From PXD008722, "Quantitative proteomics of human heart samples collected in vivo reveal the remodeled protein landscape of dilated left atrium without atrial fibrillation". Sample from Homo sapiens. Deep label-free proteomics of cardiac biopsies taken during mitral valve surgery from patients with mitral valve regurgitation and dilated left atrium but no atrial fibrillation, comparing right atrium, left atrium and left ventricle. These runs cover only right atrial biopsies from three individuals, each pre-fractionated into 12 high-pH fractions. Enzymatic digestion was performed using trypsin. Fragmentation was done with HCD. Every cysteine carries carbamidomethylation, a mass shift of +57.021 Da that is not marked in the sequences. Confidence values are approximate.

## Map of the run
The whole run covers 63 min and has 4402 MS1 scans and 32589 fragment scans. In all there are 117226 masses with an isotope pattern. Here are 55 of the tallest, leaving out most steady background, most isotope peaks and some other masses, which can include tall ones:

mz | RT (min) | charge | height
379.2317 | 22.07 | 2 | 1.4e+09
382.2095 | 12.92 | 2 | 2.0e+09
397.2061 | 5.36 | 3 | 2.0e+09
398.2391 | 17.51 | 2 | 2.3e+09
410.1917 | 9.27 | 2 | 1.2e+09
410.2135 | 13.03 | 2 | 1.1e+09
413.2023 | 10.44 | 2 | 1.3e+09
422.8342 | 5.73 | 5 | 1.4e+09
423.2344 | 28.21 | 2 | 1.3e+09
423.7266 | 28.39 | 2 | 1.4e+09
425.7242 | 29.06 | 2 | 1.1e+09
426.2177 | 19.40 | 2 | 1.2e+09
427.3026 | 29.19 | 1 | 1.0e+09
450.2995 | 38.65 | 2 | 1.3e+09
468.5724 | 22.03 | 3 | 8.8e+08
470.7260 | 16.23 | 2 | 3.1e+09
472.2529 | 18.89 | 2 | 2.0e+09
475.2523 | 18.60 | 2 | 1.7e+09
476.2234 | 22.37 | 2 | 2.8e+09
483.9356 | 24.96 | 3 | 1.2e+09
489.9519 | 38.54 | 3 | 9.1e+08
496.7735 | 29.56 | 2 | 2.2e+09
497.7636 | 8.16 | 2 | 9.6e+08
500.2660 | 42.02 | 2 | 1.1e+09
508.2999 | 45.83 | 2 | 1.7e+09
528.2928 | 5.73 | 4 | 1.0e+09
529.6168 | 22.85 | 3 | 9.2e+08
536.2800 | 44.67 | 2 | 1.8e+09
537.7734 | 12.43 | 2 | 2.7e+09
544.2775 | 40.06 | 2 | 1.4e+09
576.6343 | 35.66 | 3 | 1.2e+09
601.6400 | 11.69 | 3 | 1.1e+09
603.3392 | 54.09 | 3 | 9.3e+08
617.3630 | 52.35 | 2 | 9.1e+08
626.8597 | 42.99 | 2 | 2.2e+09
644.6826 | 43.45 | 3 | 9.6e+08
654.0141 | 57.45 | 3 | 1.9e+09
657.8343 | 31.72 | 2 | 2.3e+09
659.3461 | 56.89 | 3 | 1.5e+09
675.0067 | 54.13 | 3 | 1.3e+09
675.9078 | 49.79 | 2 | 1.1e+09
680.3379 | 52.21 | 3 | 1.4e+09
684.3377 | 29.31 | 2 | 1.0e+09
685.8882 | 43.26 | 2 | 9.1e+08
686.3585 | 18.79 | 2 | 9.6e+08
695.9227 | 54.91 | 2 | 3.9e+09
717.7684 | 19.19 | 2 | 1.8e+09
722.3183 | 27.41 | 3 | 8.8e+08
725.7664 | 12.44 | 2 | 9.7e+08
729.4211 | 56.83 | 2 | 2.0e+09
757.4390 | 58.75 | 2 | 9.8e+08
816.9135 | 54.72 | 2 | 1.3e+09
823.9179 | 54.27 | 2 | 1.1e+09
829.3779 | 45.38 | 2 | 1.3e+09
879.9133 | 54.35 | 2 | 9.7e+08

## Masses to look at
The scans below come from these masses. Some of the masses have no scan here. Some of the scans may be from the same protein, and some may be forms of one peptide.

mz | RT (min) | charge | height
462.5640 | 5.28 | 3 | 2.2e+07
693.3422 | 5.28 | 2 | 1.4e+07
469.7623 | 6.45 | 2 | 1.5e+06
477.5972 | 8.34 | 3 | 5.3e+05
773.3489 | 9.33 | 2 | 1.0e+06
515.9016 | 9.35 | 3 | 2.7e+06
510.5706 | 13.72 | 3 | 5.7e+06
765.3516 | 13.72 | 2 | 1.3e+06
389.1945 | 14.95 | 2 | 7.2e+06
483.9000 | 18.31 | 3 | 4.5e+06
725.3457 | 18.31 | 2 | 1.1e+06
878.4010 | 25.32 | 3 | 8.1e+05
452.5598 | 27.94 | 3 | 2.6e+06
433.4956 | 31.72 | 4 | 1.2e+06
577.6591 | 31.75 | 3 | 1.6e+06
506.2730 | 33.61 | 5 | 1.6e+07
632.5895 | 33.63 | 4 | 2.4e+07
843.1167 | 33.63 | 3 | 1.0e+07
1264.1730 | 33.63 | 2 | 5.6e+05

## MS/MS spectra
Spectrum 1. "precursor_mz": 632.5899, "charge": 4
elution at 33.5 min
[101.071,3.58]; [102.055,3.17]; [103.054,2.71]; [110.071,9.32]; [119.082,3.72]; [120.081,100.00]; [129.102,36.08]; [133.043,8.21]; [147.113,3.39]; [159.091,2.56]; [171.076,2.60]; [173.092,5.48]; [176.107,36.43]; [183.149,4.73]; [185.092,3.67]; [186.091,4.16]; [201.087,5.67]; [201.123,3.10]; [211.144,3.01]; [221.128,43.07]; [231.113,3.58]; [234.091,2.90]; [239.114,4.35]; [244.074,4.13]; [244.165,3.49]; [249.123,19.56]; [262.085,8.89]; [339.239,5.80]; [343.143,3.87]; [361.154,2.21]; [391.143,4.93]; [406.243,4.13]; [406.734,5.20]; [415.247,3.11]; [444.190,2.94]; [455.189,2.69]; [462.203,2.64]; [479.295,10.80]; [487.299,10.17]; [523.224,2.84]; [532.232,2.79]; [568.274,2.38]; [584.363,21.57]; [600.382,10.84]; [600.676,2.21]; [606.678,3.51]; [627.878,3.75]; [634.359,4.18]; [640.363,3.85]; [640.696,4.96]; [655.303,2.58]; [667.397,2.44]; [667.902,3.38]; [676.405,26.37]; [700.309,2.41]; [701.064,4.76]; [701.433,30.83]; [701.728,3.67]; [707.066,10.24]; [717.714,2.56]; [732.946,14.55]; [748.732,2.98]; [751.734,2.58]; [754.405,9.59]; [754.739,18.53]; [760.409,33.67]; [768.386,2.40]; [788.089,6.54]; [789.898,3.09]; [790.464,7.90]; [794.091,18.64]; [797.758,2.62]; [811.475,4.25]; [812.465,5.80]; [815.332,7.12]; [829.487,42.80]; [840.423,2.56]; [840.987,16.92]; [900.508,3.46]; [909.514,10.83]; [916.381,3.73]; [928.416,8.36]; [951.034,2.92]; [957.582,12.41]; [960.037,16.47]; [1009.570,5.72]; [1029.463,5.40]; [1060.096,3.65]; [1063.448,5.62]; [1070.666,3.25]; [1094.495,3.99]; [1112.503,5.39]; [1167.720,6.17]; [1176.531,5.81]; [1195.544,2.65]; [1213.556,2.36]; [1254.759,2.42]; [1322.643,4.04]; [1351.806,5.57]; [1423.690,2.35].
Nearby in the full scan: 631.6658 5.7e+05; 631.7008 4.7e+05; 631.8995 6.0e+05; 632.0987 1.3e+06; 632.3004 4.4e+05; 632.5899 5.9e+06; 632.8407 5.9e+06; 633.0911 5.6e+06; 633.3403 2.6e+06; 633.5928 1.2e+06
Best hit: FTCTVTHTDLPSPLKQTISRPK [very strong]
What each peak is: immonium Q 101.071 | immonium H 110.071 | immonium F 120.081 | y1-H2O 129.102 | immonium C(cam) 133.043 | y1 147.113 | LP-CO internal 183.149 | PS internal 185.092 | TV internal 201.123 | LP internal 211.144 | a2 221.128 | b2-H2O 231.113 | TC-CO internal 234.091 | TH internal 239.114 | TC-H2O internal 244.074 | y2 244.165 | b2 249.123 | TC internal 262.085 | PLK internal 339.239 | CTV-H2O internal 343.143 | CTV internal 361.154 | b3-H2O 391.143 | y7-H2O++ 406.243 | y7-NH3++ 406.734 | y7++ 415.247 | THTD internal 455.189 | TCTV internal 462.203 | y8++ 479.295 | y4 487.299 | b9-H2O++ 523.224 | b9++ 532.232 | y10++ 584.363 | y5 600.382 | y16+++ 606.678 | y11++ 627.878 | y17+++ 640.363 | y17+++ isotope 640.696 | y12-H2O++ 667.397 | y12-H2O++ isotope 667.902 | y12++ 676.405 | y6 701.433 | y19+++ 707.066 | y13++ 732.946 | y20+++ 760.409 | y14++ 790.464 | y21+++ 794.091 | y7-H2O 811.475 | y7-NH3 812.465 | y7 829.487 | y15++ 840.987 | y16-H2O++ 900.508 | y16++ 909.514 | y17-H2O++ 951.034 | y8 957.582 | y17++ 960.037 | y18++ 1009.570 | y19++ 1060.096 | b9 1063.448 | y9 1070.666 | y10 1167.720 | b10 1176.531 | y11 1254.759 | y12 1351.806

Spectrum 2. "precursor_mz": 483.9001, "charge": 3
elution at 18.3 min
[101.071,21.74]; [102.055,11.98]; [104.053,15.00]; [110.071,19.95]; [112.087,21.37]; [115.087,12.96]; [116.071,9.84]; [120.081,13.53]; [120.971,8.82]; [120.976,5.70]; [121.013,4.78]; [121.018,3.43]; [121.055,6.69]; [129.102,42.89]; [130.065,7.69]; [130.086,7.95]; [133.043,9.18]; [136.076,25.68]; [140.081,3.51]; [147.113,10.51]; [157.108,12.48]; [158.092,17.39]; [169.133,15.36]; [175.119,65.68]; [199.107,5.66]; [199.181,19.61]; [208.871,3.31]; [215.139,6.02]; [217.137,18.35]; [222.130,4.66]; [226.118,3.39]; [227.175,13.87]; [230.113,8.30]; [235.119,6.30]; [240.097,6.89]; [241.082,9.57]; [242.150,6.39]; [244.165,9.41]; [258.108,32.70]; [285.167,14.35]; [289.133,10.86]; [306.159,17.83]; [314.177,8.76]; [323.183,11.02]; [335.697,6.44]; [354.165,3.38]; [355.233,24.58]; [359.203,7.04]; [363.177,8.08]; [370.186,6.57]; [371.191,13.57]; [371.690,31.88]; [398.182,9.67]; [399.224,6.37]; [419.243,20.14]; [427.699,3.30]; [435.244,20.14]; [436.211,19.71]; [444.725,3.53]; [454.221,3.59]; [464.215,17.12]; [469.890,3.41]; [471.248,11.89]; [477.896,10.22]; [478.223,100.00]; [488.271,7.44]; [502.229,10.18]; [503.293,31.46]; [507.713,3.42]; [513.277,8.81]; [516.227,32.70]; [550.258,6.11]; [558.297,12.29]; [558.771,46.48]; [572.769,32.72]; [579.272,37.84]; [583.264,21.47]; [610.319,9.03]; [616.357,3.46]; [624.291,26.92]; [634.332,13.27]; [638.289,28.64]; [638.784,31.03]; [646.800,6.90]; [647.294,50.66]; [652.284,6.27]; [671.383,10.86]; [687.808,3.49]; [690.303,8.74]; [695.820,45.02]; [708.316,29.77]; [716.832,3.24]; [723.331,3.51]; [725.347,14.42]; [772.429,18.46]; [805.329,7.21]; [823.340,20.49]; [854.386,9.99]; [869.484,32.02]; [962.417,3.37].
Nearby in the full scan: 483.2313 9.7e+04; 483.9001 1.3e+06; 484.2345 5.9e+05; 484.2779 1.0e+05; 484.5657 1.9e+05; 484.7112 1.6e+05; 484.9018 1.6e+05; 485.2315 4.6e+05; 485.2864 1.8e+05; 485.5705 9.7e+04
Best hit: RQWRDECLMR [very strong]
What each peak is: immonium Q 101.071 | immonium E 102.055 | immonium M 104.053 | immonium R-NH3 112.087 | immonium C(cam) 133.043 | y1-H2O 157.108 | y1-NH3 158.092 | y1 175.119 | b2 285.167 | y2-NH3 289.133 | y2 306.159 | b4++ 314.177 | b5-NH3++ 363.177 | b5++ 371.690 | y3 419.243 | b6-NH3++ 427.699 | b6++ 436.211 | b3-NH3 454.221 | b3 471.248 | precursor-H2O+++ 477.896 | precursor-NH3+++ 478.223 | b7-NH3++ 507.713 | b7++ 516.227 | b8++ 572.769 | y4 579.272 | y8++ 583.264 | b4-NH3 610.319 | b9++ 638.289 | y9-NH3++ 638.784 | y9++ 647.294 | y5-H2O 690.303 | y5 708.316 | b5-NH3 725.347 | y6-H2O 805.329 | y6 823.340 | b6-NH3 854.386 | y7-NH3 962.417

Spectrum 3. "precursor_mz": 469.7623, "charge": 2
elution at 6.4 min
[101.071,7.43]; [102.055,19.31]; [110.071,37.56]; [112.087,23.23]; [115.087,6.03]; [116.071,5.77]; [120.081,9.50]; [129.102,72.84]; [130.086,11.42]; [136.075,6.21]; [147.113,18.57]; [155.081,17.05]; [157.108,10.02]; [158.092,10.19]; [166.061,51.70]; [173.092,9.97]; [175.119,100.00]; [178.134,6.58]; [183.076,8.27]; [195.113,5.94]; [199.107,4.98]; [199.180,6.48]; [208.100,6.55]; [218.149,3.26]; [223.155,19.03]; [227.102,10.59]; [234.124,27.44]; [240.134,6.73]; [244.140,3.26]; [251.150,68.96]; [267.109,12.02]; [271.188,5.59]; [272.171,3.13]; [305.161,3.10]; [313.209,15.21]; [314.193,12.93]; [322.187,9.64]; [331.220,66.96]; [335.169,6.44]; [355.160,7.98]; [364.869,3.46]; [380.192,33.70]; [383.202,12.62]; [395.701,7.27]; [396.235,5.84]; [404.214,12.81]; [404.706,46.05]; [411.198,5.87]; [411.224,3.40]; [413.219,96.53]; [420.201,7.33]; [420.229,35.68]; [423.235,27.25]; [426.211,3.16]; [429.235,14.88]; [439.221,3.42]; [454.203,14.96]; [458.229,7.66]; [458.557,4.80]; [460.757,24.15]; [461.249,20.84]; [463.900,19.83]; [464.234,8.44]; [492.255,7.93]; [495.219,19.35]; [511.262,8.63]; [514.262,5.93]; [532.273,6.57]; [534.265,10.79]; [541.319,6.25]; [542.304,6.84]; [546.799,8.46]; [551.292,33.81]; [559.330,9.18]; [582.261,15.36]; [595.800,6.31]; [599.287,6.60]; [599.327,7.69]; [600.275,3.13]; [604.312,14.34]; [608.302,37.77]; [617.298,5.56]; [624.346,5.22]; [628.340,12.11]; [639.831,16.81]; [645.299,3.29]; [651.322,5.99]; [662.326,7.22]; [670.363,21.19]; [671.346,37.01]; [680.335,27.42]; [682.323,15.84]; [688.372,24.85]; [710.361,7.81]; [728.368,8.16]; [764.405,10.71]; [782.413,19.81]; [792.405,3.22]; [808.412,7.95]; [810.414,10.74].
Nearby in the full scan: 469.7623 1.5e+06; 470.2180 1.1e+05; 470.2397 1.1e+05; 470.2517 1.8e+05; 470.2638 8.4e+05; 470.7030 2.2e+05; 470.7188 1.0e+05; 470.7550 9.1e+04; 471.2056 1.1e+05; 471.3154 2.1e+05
Best hit: IHELDRR [very strong]
What each peak is: immonium E 102.055 | immonium H 110.071 | immonium R-NH3 112.087 | y1-H2O 157.108 | y1-NH3 158.092 | y1 175.119 | a2 223.155 | b2 251.150 | HE internal 267.109 | y2-H2O 313.209 | y2-NH3 314.193 | y2 331.220 | b3 380.192 | y6-H2O++ 404.214 | y6-NH3++ 404.706 | y6++ 413.219 | precursor-H2O++ 460.757 | precursor-NH3++ 461.249 | HELD internal 495.219 | ELDR internal 514.262 | y4-H2O 541.319 | y4-NH3 542.304 | y4 559.330 | b5 608.302 | y5-H2O 670.363 | y5-NH3 671.346 | y5 688.372 | b6 764.405 | y6-NH3 808.412
Looks chimeric with: EADRQKEQTFR, 3+, precursor 469.90. Ions: y2 322.187 | y3 423.235 | y4 551.292 | b5 600.275 | y5 680.335 | b6 728.368

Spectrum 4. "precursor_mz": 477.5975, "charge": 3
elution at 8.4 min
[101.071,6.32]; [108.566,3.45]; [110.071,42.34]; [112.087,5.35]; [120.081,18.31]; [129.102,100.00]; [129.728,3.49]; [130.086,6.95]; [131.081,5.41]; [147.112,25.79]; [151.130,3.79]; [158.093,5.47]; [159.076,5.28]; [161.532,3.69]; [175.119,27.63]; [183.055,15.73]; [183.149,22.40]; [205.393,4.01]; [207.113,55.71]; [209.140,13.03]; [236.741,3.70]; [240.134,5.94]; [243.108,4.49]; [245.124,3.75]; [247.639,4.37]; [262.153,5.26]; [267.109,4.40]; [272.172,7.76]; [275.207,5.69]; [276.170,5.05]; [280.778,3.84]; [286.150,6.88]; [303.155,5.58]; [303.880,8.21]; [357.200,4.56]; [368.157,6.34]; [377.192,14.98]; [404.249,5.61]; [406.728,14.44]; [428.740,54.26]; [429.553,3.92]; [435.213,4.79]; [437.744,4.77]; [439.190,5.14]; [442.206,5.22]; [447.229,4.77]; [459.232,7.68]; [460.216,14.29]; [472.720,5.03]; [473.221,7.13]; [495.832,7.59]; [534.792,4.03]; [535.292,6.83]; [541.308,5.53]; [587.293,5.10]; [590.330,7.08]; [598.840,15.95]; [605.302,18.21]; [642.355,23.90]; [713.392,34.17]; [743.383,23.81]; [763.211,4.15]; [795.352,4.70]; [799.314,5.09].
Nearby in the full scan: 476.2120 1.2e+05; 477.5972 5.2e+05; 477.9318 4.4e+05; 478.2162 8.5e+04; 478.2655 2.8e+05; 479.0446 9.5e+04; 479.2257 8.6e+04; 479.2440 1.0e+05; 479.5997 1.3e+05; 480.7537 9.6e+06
Best hit: SFKNQIATHEKK [very strong]
What each peak is: immonium Q 101.071 | immonium H 110.071 | immonium F 120.081 | y1-H2O 129.102 | y1-NH3 130.086 | y1 147.112 | a2 207.113 | NQ internal 243.108 | y4-H2O++ 262.153 | HE internal 267.109 | y2 275.207 | FK internal 276.170 | b5++ 303.155 | y6++ 357.200 | THE internal 368.157 | y3 404.249 | ATHE internal 439.190 | b4-H2O 459.232 | b4-NH3 460.216 | y9++ 534.792 | y4 541.308 | b5-H2O 587.293 | y10-NH3++ 590.330 | y10++ 598.840 | b5 605.302 | y5 642.355 | y6 713.392

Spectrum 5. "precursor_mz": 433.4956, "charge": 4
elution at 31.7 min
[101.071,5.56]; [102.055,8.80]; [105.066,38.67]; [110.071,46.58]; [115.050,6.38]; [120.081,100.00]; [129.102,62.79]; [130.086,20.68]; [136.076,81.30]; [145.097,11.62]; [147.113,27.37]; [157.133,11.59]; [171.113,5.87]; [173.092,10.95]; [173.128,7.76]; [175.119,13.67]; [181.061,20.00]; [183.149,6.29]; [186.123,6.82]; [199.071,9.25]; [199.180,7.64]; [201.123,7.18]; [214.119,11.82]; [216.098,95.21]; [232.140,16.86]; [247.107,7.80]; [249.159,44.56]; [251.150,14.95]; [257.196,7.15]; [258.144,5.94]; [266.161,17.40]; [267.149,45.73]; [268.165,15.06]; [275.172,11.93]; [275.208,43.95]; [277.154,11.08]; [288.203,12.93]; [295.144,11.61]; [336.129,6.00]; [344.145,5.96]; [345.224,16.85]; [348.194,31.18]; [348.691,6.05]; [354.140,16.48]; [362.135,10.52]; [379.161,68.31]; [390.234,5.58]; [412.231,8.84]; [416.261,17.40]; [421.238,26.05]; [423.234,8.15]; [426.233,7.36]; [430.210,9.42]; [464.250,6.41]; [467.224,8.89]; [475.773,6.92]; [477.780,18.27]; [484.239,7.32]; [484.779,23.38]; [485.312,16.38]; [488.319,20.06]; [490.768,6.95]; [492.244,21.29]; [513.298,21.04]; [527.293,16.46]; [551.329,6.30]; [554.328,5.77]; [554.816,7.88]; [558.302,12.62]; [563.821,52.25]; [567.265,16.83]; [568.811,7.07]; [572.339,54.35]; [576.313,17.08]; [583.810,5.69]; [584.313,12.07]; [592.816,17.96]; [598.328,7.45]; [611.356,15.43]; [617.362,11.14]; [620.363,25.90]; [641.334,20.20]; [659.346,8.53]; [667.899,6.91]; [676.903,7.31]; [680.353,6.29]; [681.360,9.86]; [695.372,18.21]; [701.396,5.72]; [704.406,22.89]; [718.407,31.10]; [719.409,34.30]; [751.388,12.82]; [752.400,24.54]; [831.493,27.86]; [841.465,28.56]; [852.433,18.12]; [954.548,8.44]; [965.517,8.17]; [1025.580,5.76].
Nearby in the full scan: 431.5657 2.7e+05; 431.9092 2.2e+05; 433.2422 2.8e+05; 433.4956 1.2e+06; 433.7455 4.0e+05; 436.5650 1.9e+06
Best hit: SQYLLTAIHKWDKK [very strong]
What each peak is: immonium Q 101.071 | immonium H 110.071 | y1-H2O 129.102 | y1-NH3 130.086 | immonium Y 136.076 | y1 147.113 | b2-NH3 199.071 | b2 216.098 | y2-H2O 257.196 | y2 275.208 | b3-NH3 362.135 | b3 379.161 | y3 390.234 | y6-H2O++ 412.231 | y6++ 421.238 | TAIH internal 423.234 | KWD internal 430.210 | a4 464.250 | y7++ 477.780 | b4 492.244 | y8++ 513.298 | y9-H2O++ 554.816 | y4-H2O 558.302 | y9++ 563.821 | HKWD internal 567.265 | y4 576.313 | y10-H2O++ 611.356 | y10++ 620.363 | y11-H2O++ 667.899 | y11++ 676.903 | y5 704.406 | y6 841.465 | y7 954.548 | y8 1025.580

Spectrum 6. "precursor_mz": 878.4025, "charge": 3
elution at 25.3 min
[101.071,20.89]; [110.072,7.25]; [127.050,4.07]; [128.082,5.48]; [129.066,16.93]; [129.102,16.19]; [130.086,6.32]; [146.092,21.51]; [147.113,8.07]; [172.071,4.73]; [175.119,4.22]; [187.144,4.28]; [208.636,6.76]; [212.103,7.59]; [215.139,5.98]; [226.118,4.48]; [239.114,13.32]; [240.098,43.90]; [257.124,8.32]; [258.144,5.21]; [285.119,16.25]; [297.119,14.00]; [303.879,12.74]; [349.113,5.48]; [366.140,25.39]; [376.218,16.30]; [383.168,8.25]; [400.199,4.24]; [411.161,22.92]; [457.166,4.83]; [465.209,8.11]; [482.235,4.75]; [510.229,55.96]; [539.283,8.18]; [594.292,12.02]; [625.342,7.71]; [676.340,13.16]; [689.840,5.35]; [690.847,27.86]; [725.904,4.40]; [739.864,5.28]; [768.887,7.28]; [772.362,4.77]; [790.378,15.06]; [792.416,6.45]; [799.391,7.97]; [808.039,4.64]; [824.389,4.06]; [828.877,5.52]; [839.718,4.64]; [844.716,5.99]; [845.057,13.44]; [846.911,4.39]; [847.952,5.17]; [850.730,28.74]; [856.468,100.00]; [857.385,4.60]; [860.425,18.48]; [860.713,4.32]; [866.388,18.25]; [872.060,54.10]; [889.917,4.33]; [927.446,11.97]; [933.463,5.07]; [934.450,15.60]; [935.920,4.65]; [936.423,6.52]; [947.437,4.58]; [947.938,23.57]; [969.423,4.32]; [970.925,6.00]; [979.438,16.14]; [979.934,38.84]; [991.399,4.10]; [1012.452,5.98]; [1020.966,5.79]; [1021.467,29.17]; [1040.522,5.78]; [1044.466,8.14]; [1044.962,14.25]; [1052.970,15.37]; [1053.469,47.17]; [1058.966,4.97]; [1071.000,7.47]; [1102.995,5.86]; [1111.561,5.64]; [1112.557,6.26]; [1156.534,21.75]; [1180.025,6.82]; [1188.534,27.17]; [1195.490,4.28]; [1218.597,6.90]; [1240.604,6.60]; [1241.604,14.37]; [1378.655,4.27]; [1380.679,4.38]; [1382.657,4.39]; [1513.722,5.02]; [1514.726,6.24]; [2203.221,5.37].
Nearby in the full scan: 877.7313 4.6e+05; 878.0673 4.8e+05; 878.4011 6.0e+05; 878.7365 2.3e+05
Best hit: no confident match

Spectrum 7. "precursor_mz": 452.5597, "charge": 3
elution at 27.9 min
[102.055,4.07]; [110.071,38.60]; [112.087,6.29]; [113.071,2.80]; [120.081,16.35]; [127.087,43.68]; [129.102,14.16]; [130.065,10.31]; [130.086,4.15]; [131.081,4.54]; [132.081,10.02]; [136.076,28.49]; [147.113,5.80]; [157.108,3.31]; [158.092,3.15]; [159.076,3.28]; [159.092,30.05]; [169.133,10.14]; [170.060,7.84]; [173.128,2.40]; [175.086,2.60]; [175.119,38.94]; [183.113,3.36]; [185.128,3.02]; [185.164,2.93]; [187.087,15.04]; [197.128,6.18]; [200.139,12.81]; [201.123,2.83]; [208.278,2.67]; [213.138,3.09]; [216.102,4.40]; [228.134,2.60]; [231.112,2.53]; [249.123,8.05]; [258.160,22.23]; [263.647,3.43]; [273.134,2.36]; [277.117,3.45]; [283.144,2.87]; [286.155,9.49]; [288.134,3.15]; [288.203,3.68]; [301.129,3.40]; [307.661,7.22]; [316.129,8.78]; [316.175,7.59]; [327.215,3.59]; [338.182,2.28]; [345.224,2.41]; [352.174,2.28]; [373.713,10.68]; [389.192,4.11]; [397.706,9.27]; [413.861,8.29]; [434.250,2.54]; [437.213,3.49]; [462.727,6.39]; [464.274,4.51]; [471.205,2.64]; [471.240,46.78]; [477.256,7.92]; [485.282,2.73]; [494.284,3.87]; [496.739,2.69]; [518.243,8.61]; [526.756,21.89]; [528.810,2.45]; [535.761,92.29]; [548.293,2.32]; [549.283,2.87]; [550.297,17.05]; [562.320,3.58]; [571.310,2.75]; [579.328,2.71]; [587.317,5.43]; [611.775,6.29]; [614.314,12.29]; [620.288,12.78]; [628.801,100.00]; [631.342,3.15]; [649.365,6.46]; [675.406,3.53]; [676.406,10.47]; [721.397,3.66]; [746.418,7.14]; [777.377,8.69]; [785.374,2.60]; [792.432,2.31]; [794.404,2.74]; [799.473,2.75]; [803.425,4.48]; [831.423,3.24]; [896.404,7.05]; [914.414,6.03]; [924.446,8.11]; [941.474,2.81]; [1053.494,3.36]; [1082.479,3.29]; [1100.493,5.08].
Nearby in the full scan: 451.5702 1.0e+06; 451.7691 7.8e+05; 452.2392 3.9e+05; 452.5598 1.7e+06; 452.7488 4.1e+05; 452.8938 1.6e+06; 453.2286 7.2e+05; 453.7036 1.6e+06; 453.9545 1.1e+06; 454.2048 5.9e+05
Best hit: VWEFYHYRR [very strong]
What each peak is: immonium E 102.055 | immonium H 110.071 | immonium R-NH3 112.087 | immonium F 120.081 | immonium Y 136.076 | y1-H2O 157.108 | y1-NH3 158.092 | immonium W 159.092 | y1 175.119 | EF-CO internal 249.123 | a2 258.160 | YH-CO internal 273.134 | EF internal 277.117 | b2 286.155 | WE-CO internal 288.134 | YH internal 301.129 | y4-NH3++ 307.661 | WE internal 316.129 | y4++ 316.175 | y5-NH3++ 389.192 | y5++ 397.706 | y6-NH3++ 462.727 | y6++ 471.240 | y3-NH3 477.256 | y3 494.284 | y7-H2O++ 526.756 | y7++ 535.761 | y4-NH3 614.314 | y8-NH3++ 620.288 | y8++ 628.801 | y4 631.342 | y5-NH3 777.377 | y5 794.404 | y6-NH3 924.446 | y6 941.474 | y7-NH3 1053.494

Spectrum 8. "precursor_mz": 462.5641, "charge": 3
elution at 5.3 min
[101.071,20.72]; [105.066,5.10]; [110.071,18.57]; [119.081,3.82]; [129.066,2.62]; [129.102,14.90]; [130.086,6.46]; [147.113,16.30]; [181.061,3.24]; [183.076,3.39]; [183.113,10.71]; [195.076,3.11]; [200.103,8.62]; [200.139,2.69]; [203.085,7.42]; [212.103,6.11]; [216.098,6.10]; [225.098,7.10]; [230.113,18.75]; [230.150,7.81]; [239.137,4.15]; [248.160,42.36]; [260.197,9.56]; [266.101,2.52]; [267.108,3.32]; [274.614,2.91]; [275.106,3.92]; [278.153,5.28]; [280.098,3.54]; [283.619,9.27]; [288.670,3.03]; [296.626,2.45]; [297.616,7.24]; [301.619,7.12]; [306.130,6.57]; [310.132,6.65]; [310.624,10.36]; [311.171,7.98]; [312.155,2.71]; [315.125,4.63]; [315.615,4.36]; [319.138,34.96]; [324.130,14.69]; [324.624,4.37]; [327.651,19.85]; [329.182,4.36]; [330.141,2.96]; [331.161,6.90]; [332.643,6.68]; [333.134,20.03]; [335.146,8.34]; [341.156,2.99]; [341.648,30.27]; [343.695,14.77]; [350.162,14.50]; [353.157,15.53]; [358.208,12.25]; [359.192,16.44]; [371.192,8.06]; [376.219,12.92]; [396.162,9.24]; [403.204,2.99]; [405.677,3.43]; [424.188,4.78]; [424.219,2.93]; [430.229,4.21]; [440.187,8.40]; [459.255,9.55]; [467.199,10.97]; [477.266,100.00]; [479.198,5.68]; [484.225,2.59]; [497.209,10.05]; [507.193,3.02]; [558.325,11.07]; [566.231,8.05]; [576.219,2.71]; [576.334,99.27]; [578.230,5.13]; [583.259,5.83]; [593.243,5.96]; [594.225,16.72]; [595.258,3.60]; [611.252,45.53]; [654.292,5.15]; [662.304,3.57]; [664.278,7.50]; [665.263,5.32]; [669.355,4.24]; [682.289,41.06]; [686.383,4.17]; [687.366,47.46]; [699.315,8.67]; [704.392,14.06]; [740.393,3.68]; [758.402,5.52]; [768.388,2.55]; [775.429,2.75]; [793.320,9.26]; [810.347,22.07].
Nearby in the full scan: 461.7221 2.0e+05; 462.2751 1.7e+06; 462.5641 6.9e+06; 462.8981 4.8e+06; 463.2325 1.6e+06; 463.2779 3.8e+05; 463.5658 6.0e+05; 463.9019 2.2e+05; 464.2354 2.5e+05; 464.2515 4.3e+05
Best hit: SQHSGNAQVTQTK [very strong]
What each peak is: immonium Q 101.071 | immonium H 110.071 | y1-H2O 129.102 | y1-NH3 130.086 | y1 147.113 | AQ internal 200.103 | TQ-H2O internal 212.103 | b2 216.098 | HS internal 225.098 | TQ internal 230.113 | y2-H2O 230.150 | y4++ 239.137 | y2 248.160 | y5++ 288.670 | b6-NH3++ 297.616 | b6++ 306.130 | QVT-H2O internal 311.171 | QVT internal 329.182 | SGNA internal 330.141 | TQT internal 331.161 | b7-H2O++ 332.643 | b7-NH3++ 333.134 | b3-H2O 335.146 | b7++ 341.648 | y6-H2O++ 343.695 | b3 353.157 | y3-H2O 358.208 | y3-NH3 359.192 | y3 376.219 | HSGN internal 396.162 | b8++ 405.677 | VTQT internal 430.229 | b4 440.187 | y4-H2O 459.255 | y4 477.266 | b5-H2O 479.198 | b5 497.209 | y5-H2O 558.325 | y5 576.334 | a6 583.259 | b6-H2O 593.243 | b6-NH3 594.225 | b6 611.252 | a7 654.292 | b7-H2O 664.278 | b7-NH3 665.263 | b7 682.289 | y6-H2O 686.383 | y6-NH3 687.366 | y6 704.392 | y7-NH3 758.402 | y7 775.429 | b8-NH3 793.320 | b8 810.347

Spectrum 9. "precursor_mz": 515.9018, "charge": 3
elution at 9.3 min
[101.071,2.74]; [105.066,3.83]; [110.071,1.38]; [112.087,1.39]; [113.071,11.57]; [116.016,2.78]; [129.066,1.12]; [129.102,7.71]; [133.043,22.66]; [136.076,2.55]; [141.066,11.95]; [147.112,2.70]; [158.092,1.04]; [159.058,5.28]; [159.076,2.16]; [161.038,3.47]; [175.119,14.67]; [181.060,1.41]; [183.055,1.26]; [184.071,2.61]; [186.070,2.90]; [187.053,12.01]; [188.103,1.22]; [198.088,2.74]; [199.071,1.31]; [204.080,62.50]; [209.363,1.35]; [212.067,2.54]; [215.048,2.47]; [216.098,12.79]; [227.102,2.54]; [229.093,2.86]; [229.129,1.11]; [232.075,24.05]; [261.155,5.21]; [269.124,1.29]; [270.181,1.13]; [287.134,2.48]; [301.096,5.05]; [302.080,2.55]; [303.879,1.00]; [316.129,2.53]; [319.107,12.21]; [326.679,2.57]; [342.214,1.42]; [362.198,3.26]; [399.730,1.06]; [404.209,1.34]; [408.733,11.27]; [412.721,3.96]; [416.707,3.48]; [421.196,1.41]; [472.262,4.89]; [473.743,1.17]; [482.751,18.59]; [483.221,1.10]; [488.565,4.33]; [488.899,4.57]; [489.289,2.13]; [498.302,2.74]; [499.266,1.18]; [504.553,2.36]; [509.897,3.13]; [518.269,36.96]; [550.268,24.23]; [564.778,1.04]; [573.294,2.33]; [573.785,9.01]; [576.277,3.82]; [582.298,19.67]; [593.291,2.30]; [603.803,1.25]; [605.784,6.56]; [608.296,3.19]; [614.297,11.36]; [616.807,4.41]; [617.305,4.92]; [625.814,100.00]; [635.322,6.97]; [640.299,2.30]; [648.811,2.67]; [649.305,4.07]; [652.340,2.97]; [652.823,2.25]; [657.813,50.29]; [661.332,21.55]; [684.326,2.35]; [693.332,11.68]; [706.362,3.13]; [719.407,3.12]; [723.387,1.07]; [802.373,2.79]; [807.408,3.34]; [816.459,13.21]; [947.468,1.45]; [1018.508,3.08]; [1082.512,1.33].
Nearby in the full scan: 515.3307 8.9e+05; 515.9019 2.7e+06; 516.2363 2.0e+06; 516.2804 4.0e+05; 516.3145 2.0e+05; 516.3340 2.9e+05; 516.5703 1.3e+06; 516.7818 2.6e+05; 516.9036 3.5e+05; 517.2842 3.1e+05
Best hit: CASQAGM[Oxidation]TAYGTRR [strong]
What each peak is: immonium Q 101.071 | immonium R-NH3 112.087 | AG internal 129.066 | a1 133.043 | immonium Y 136.076 | AS-H2O internal 141.066 | y1-NH3 158.092 | AS internal 159.076 | y1 175.119 | SQ-CO internal 188.103 | SQ-H2O internal 198.088 | a2 204.080 | SQ internal 216.098 | b2 232.075 | ASQ-H2O internal 269.124 | ASQ internal 287.134 | b3-H2O 301.096 | b3 319.107 | y5++ 326.679 | y6++ 362.198 | y7-NH3++ 404.209 | y7++ 412.721 | y4-NH3 472.262 | y4 489.289 | precursor-H2O+++ 509.897 | y10-CH4SO++ 518.269 | y10++ 550.268 | y11-CH4SO++ 582.298 | y11-NH3++ 605.784 | y11++ 614.297 | y12-CH4SO++ 625.814 | y5-NH3 635.322 | y12-H2O++ 648.811 | y12-NH3++ 649.305 | y12++ 657.813 | y13-CH4SO++ 661.332 | y13-H2O++ 684.326 | y13++ 693.332 | y6-NH3 706.362 | y6 723.387 | y7-NH3 807.408 | y10-NH3 1082.512

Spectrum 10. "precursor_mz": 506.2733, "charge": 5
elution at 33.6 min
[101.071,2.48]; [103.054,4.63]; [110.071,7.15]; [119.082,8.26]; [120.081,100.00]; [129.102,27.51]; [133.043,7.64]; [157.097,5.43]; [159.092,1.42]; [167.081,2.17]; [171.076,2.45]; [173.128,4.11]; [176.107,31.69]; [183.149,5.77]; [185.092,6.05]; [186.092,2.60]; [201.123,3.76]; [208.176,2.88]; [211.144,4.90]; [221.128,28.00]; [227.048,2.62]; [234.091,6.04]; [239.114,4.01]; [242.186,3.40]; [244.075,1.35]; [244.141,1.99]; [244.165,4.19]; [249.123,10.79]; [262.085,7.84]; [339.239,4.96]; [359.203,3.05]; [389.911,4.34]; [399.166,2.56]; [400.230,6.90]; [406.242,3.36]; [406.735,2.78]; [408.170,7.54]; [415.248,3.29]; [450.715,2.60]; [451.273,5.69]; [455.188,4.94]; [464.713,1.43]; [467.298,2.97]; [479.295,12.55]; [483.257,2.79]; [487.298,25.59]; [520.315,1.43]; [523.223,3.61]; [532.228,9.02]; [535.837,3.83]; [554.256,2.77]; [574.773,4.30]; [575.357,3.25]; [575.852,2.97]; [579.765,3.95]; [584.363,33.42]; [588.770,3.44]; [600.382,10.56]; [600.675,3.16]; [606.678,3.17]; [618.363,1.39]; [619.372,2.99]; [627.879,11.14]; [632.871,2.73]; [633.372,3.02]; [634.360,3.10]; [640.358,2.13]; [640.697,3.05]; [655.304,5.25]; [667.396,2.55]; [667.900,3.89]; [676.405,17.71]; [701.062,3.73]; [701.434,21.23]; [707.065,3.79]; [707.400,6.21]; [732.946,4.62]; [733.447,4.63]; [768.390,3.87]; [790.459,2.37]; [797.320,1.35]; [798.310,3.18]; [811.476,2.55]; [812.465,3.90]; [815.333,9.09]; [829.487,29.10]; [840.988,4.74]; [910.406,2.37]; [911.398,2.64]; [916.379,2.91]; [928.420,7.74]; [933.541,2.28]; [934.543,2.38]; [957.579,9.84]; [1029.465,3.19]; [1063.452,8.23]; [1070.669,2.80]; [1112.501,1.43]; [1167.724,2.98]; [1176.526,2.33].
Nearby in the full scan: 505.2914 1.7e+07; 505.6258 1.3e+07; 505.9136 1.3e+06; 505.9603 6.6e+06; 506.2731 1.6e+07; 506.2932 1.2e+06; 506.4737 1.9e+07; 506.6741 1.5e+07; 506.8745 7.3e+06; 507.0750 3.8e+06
The same neutral mass as scan 1, at another charge and at about the same time. Recurring here: scan 1's y11++, y12++, y13++, y14++, y15++, y16+++, y17+++ and y19+++.
Best hit: FTCTVTHTDLPSPLKQTISRPK [very strong]
What each peak is: immonium Q 101.071 | immonium H 110.071 | immonium F 120.081 | y1-H2O 129.102 | immonium C(cam) 133.043 | PS-CO internal 157.097 | PS-H2O internal 167.081 | TV-CO internal 173.128 | LP-CO internal 183.149 | PS internal 185.092 | TV internal 201.123 | LP internal 211.144 | a2 221.128 | TC-CO internal 234.091 | TH internal 239.114 | LK internal 242.186 | TC-H2O internal 244.075 | SR internal 244.141 | y2 244.165 | b2 249.123 | TC internal 262.085 | PLK internal 339.239 | y10+++ 389.911 | y7-H2O++ 406.242 | y7-NH3++ 406.735 | y7++ 415.248 | y12+++ 451.273 | THTD internal 455.188 | PLKQ internal 467.298 | y8++ 479.295 | y4 487.298 | b9-H2O++ 523.223 | b9++ 532.228 | y9++ 535.837 | y10-H2O++ 575.357 | y10-NH3++ 575.852 | b10-H2O++ 579.765 | y10++ 584.363 | b10++ 588.770 | y5 600.382 | y16+++ 606.678 | y11-NH3++ 619.372 | y11++ 627.879 | y17+++ 640.358 | y17+++ isotope 640.697 | y12-H2O++ 667.396 | y12-H2O++ isotope 667.900 | y12++ 676.405 | y6 701.434 | y19+++ 707.065 | y19+++ isotope 707.400 | y13++ 732.946 | y13++ isotope 733.447 | y14++ 790.459 | y7-H2O 811.476 | y7-NH3 812.465 | y7 829.487 | y15++ 840.988 | y8 957.579 | b9 1063.452 | y9 1070.669 | y10 1167.724 | b10 1176.526

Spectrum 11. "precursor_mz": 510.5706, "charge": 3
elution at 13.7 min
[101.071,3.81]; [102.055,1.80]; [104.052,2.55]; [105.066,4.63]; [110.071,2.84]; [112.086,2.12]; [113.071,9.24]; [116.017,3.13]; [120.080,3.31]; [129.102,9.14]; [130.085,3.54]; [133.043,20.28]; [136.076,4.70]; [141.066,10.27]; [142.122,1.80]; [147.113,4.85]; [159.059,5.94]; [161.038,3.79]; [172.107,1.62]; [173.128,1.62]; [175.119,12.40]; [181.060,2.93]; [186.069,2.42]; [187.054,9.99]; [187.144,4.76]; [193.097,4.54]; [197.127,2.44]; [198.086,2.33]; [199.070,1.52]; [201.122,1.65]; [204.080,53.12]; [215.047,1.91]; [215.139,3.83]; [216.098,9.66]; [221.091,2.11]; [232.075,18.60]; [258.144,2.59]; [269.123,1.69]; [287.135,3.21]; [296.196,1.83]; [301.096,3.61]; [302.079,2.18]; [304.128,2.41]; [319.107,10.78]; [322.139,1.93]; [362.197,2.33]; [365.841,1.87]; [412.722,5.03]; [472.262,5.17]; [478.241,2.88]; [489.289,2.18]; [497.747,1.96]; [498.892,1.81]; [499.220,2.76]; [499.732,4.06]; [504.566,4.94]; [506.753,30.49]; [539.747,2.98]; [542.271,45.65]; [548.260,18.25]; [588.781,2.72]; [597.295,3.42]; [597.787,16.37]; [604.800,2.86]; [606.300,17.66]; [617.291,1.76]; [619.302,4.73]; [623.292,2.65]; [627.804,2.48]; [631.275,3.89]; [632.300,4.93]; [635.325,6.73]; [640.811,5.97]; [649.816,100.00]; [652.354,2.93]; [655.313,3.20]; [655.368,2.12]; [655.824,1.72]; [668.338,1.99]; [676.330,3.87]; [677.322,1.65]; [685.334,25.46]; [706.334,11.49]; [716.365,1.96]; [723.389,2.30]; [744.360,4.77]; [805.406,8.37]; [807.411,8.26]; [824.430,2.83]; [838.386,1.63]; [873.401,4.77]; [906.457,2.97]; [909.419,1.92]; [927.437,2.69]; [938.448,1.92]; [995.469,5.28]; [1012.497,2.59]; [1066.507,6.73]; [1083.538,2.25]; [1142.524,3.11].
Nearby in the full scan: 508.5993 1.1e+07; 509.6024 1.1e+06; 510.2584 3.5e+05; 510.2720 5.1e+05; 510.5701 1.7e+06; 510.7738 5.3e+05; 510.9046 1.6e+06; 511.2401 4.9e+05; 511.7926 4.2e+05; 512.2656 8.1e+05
Relative to scan 9, this peptide measures about 15.99 Da lighter. The peaks in common include scan 9's b2, b3, y1, y4, y6, y6++ and y7++. Moved by the same mass, divided by the ion's charge: that scan's y10++ to 542.271, y11++ to 606.300, y12++ to 649.816, y13++ to 685.334.
Best hit: CASQAGMTAYGTRR [very strong]
What each peak is: immonium Q 101.071 | immonium M 104.052 | immonium R-NH3 112.086 | a1 133.043 | immonium Y 136.076 | y1 175.119 | YG-CO internal 193.097 | SQ-H2O internal 198.086 | a2 204.080 | SQ internal 216.098 | YG internal 221.091 | b2 232.075 | ASQ-H2O internal 269.123 | ASQ internal 287.135 | b3-H2O 301.096 | YGT-H2O internal 304.128 | b3 319.107 | YGT internal 322.139 | y6++ 362.197 | y7++ 412.722 | y4-NH3 472.262 | y8++ 478.241 | y4 489.289 | y9-H2O++ 497.747 | precursor-H2O+++ 504.566 | y9++ 506.753 | y10++ 542.271 | y11-H2O++ 597.295 | y11-NH3++ 597.787 | y11++ 606.300 | y5-NH3 635.325 | y12-H2O++ 640.811 | y12++ 649.816 | y5 652.354 | y13-H2O++ 676.330 | y13++ 685.334 | y6 723.389 | y7-NH3 807.411 | y7 824.430 | y8-NH3 938.448 | y9-NH3 995.469 | y9 1012.497 | y10-NH3 1066.507 | y10 1083.538

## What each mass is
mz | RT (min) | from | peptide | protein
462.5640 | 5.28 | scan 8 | SQHSGNAQVTQTK | DDX1
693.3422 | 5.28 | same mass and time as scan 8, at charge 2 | SQHSGNAQVTQTK | DDX1
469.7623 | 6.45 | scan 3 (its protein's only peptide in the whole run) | IHELDRR | CCDC69 (rests on one peptide)
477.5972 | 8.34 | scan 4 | SFKNQIATHEKK | MIA3
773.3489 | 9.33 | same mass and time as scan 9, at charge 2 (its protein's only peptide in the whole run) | CASQAGM[Oxidation]TAYGTRR | CNN3 (rests on one peptide)
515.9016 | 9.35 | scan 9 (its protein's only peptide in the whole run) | CASQAGM[Oxidation]TAYGTRR | CNN3 (rests on one peptide)
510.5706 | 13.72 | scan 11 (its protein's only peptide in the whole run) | CASQAGMTAYGTRR | CNN3 (rests on one peptide)
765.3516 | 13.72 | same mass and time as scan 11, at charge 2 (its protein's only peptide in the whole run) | CASQAGMTAYGTRR | CNN3 (rests on one peptide)
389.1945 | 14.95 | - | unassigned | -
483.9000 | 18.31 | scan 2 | RQWRDECLMR | CRYL1
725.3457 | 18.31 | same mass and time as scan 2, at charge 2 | RQWRDECLMR | CRYL1
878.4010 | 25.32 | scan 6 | unassigned | -
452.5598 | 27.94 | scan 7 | VWEFYHYRR | SIRT5
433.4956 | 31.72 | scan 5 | SQYLLTAIHKWDKK | SFRP1
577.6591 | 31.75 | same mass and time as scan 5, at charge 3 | SQYLLTAIHKWDKK | SFRP1
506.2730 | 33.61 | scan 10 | FTCTVTHTDLPSPLKQTISRPK | IGHM (or a close relative)
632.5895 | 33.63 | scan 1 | FTCTVTHTDLPSPLKQTISRPK | IGHM (or a close relative)
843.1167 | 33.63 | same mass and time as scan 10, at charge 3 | FTCTVTHTDLPSPLKQTISRPK | IGHM (or a close relative)
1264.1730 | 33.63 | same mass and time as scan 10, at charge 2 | FTCTVTHTDLPSPLKQTISRPK | IGHM (or a close relative)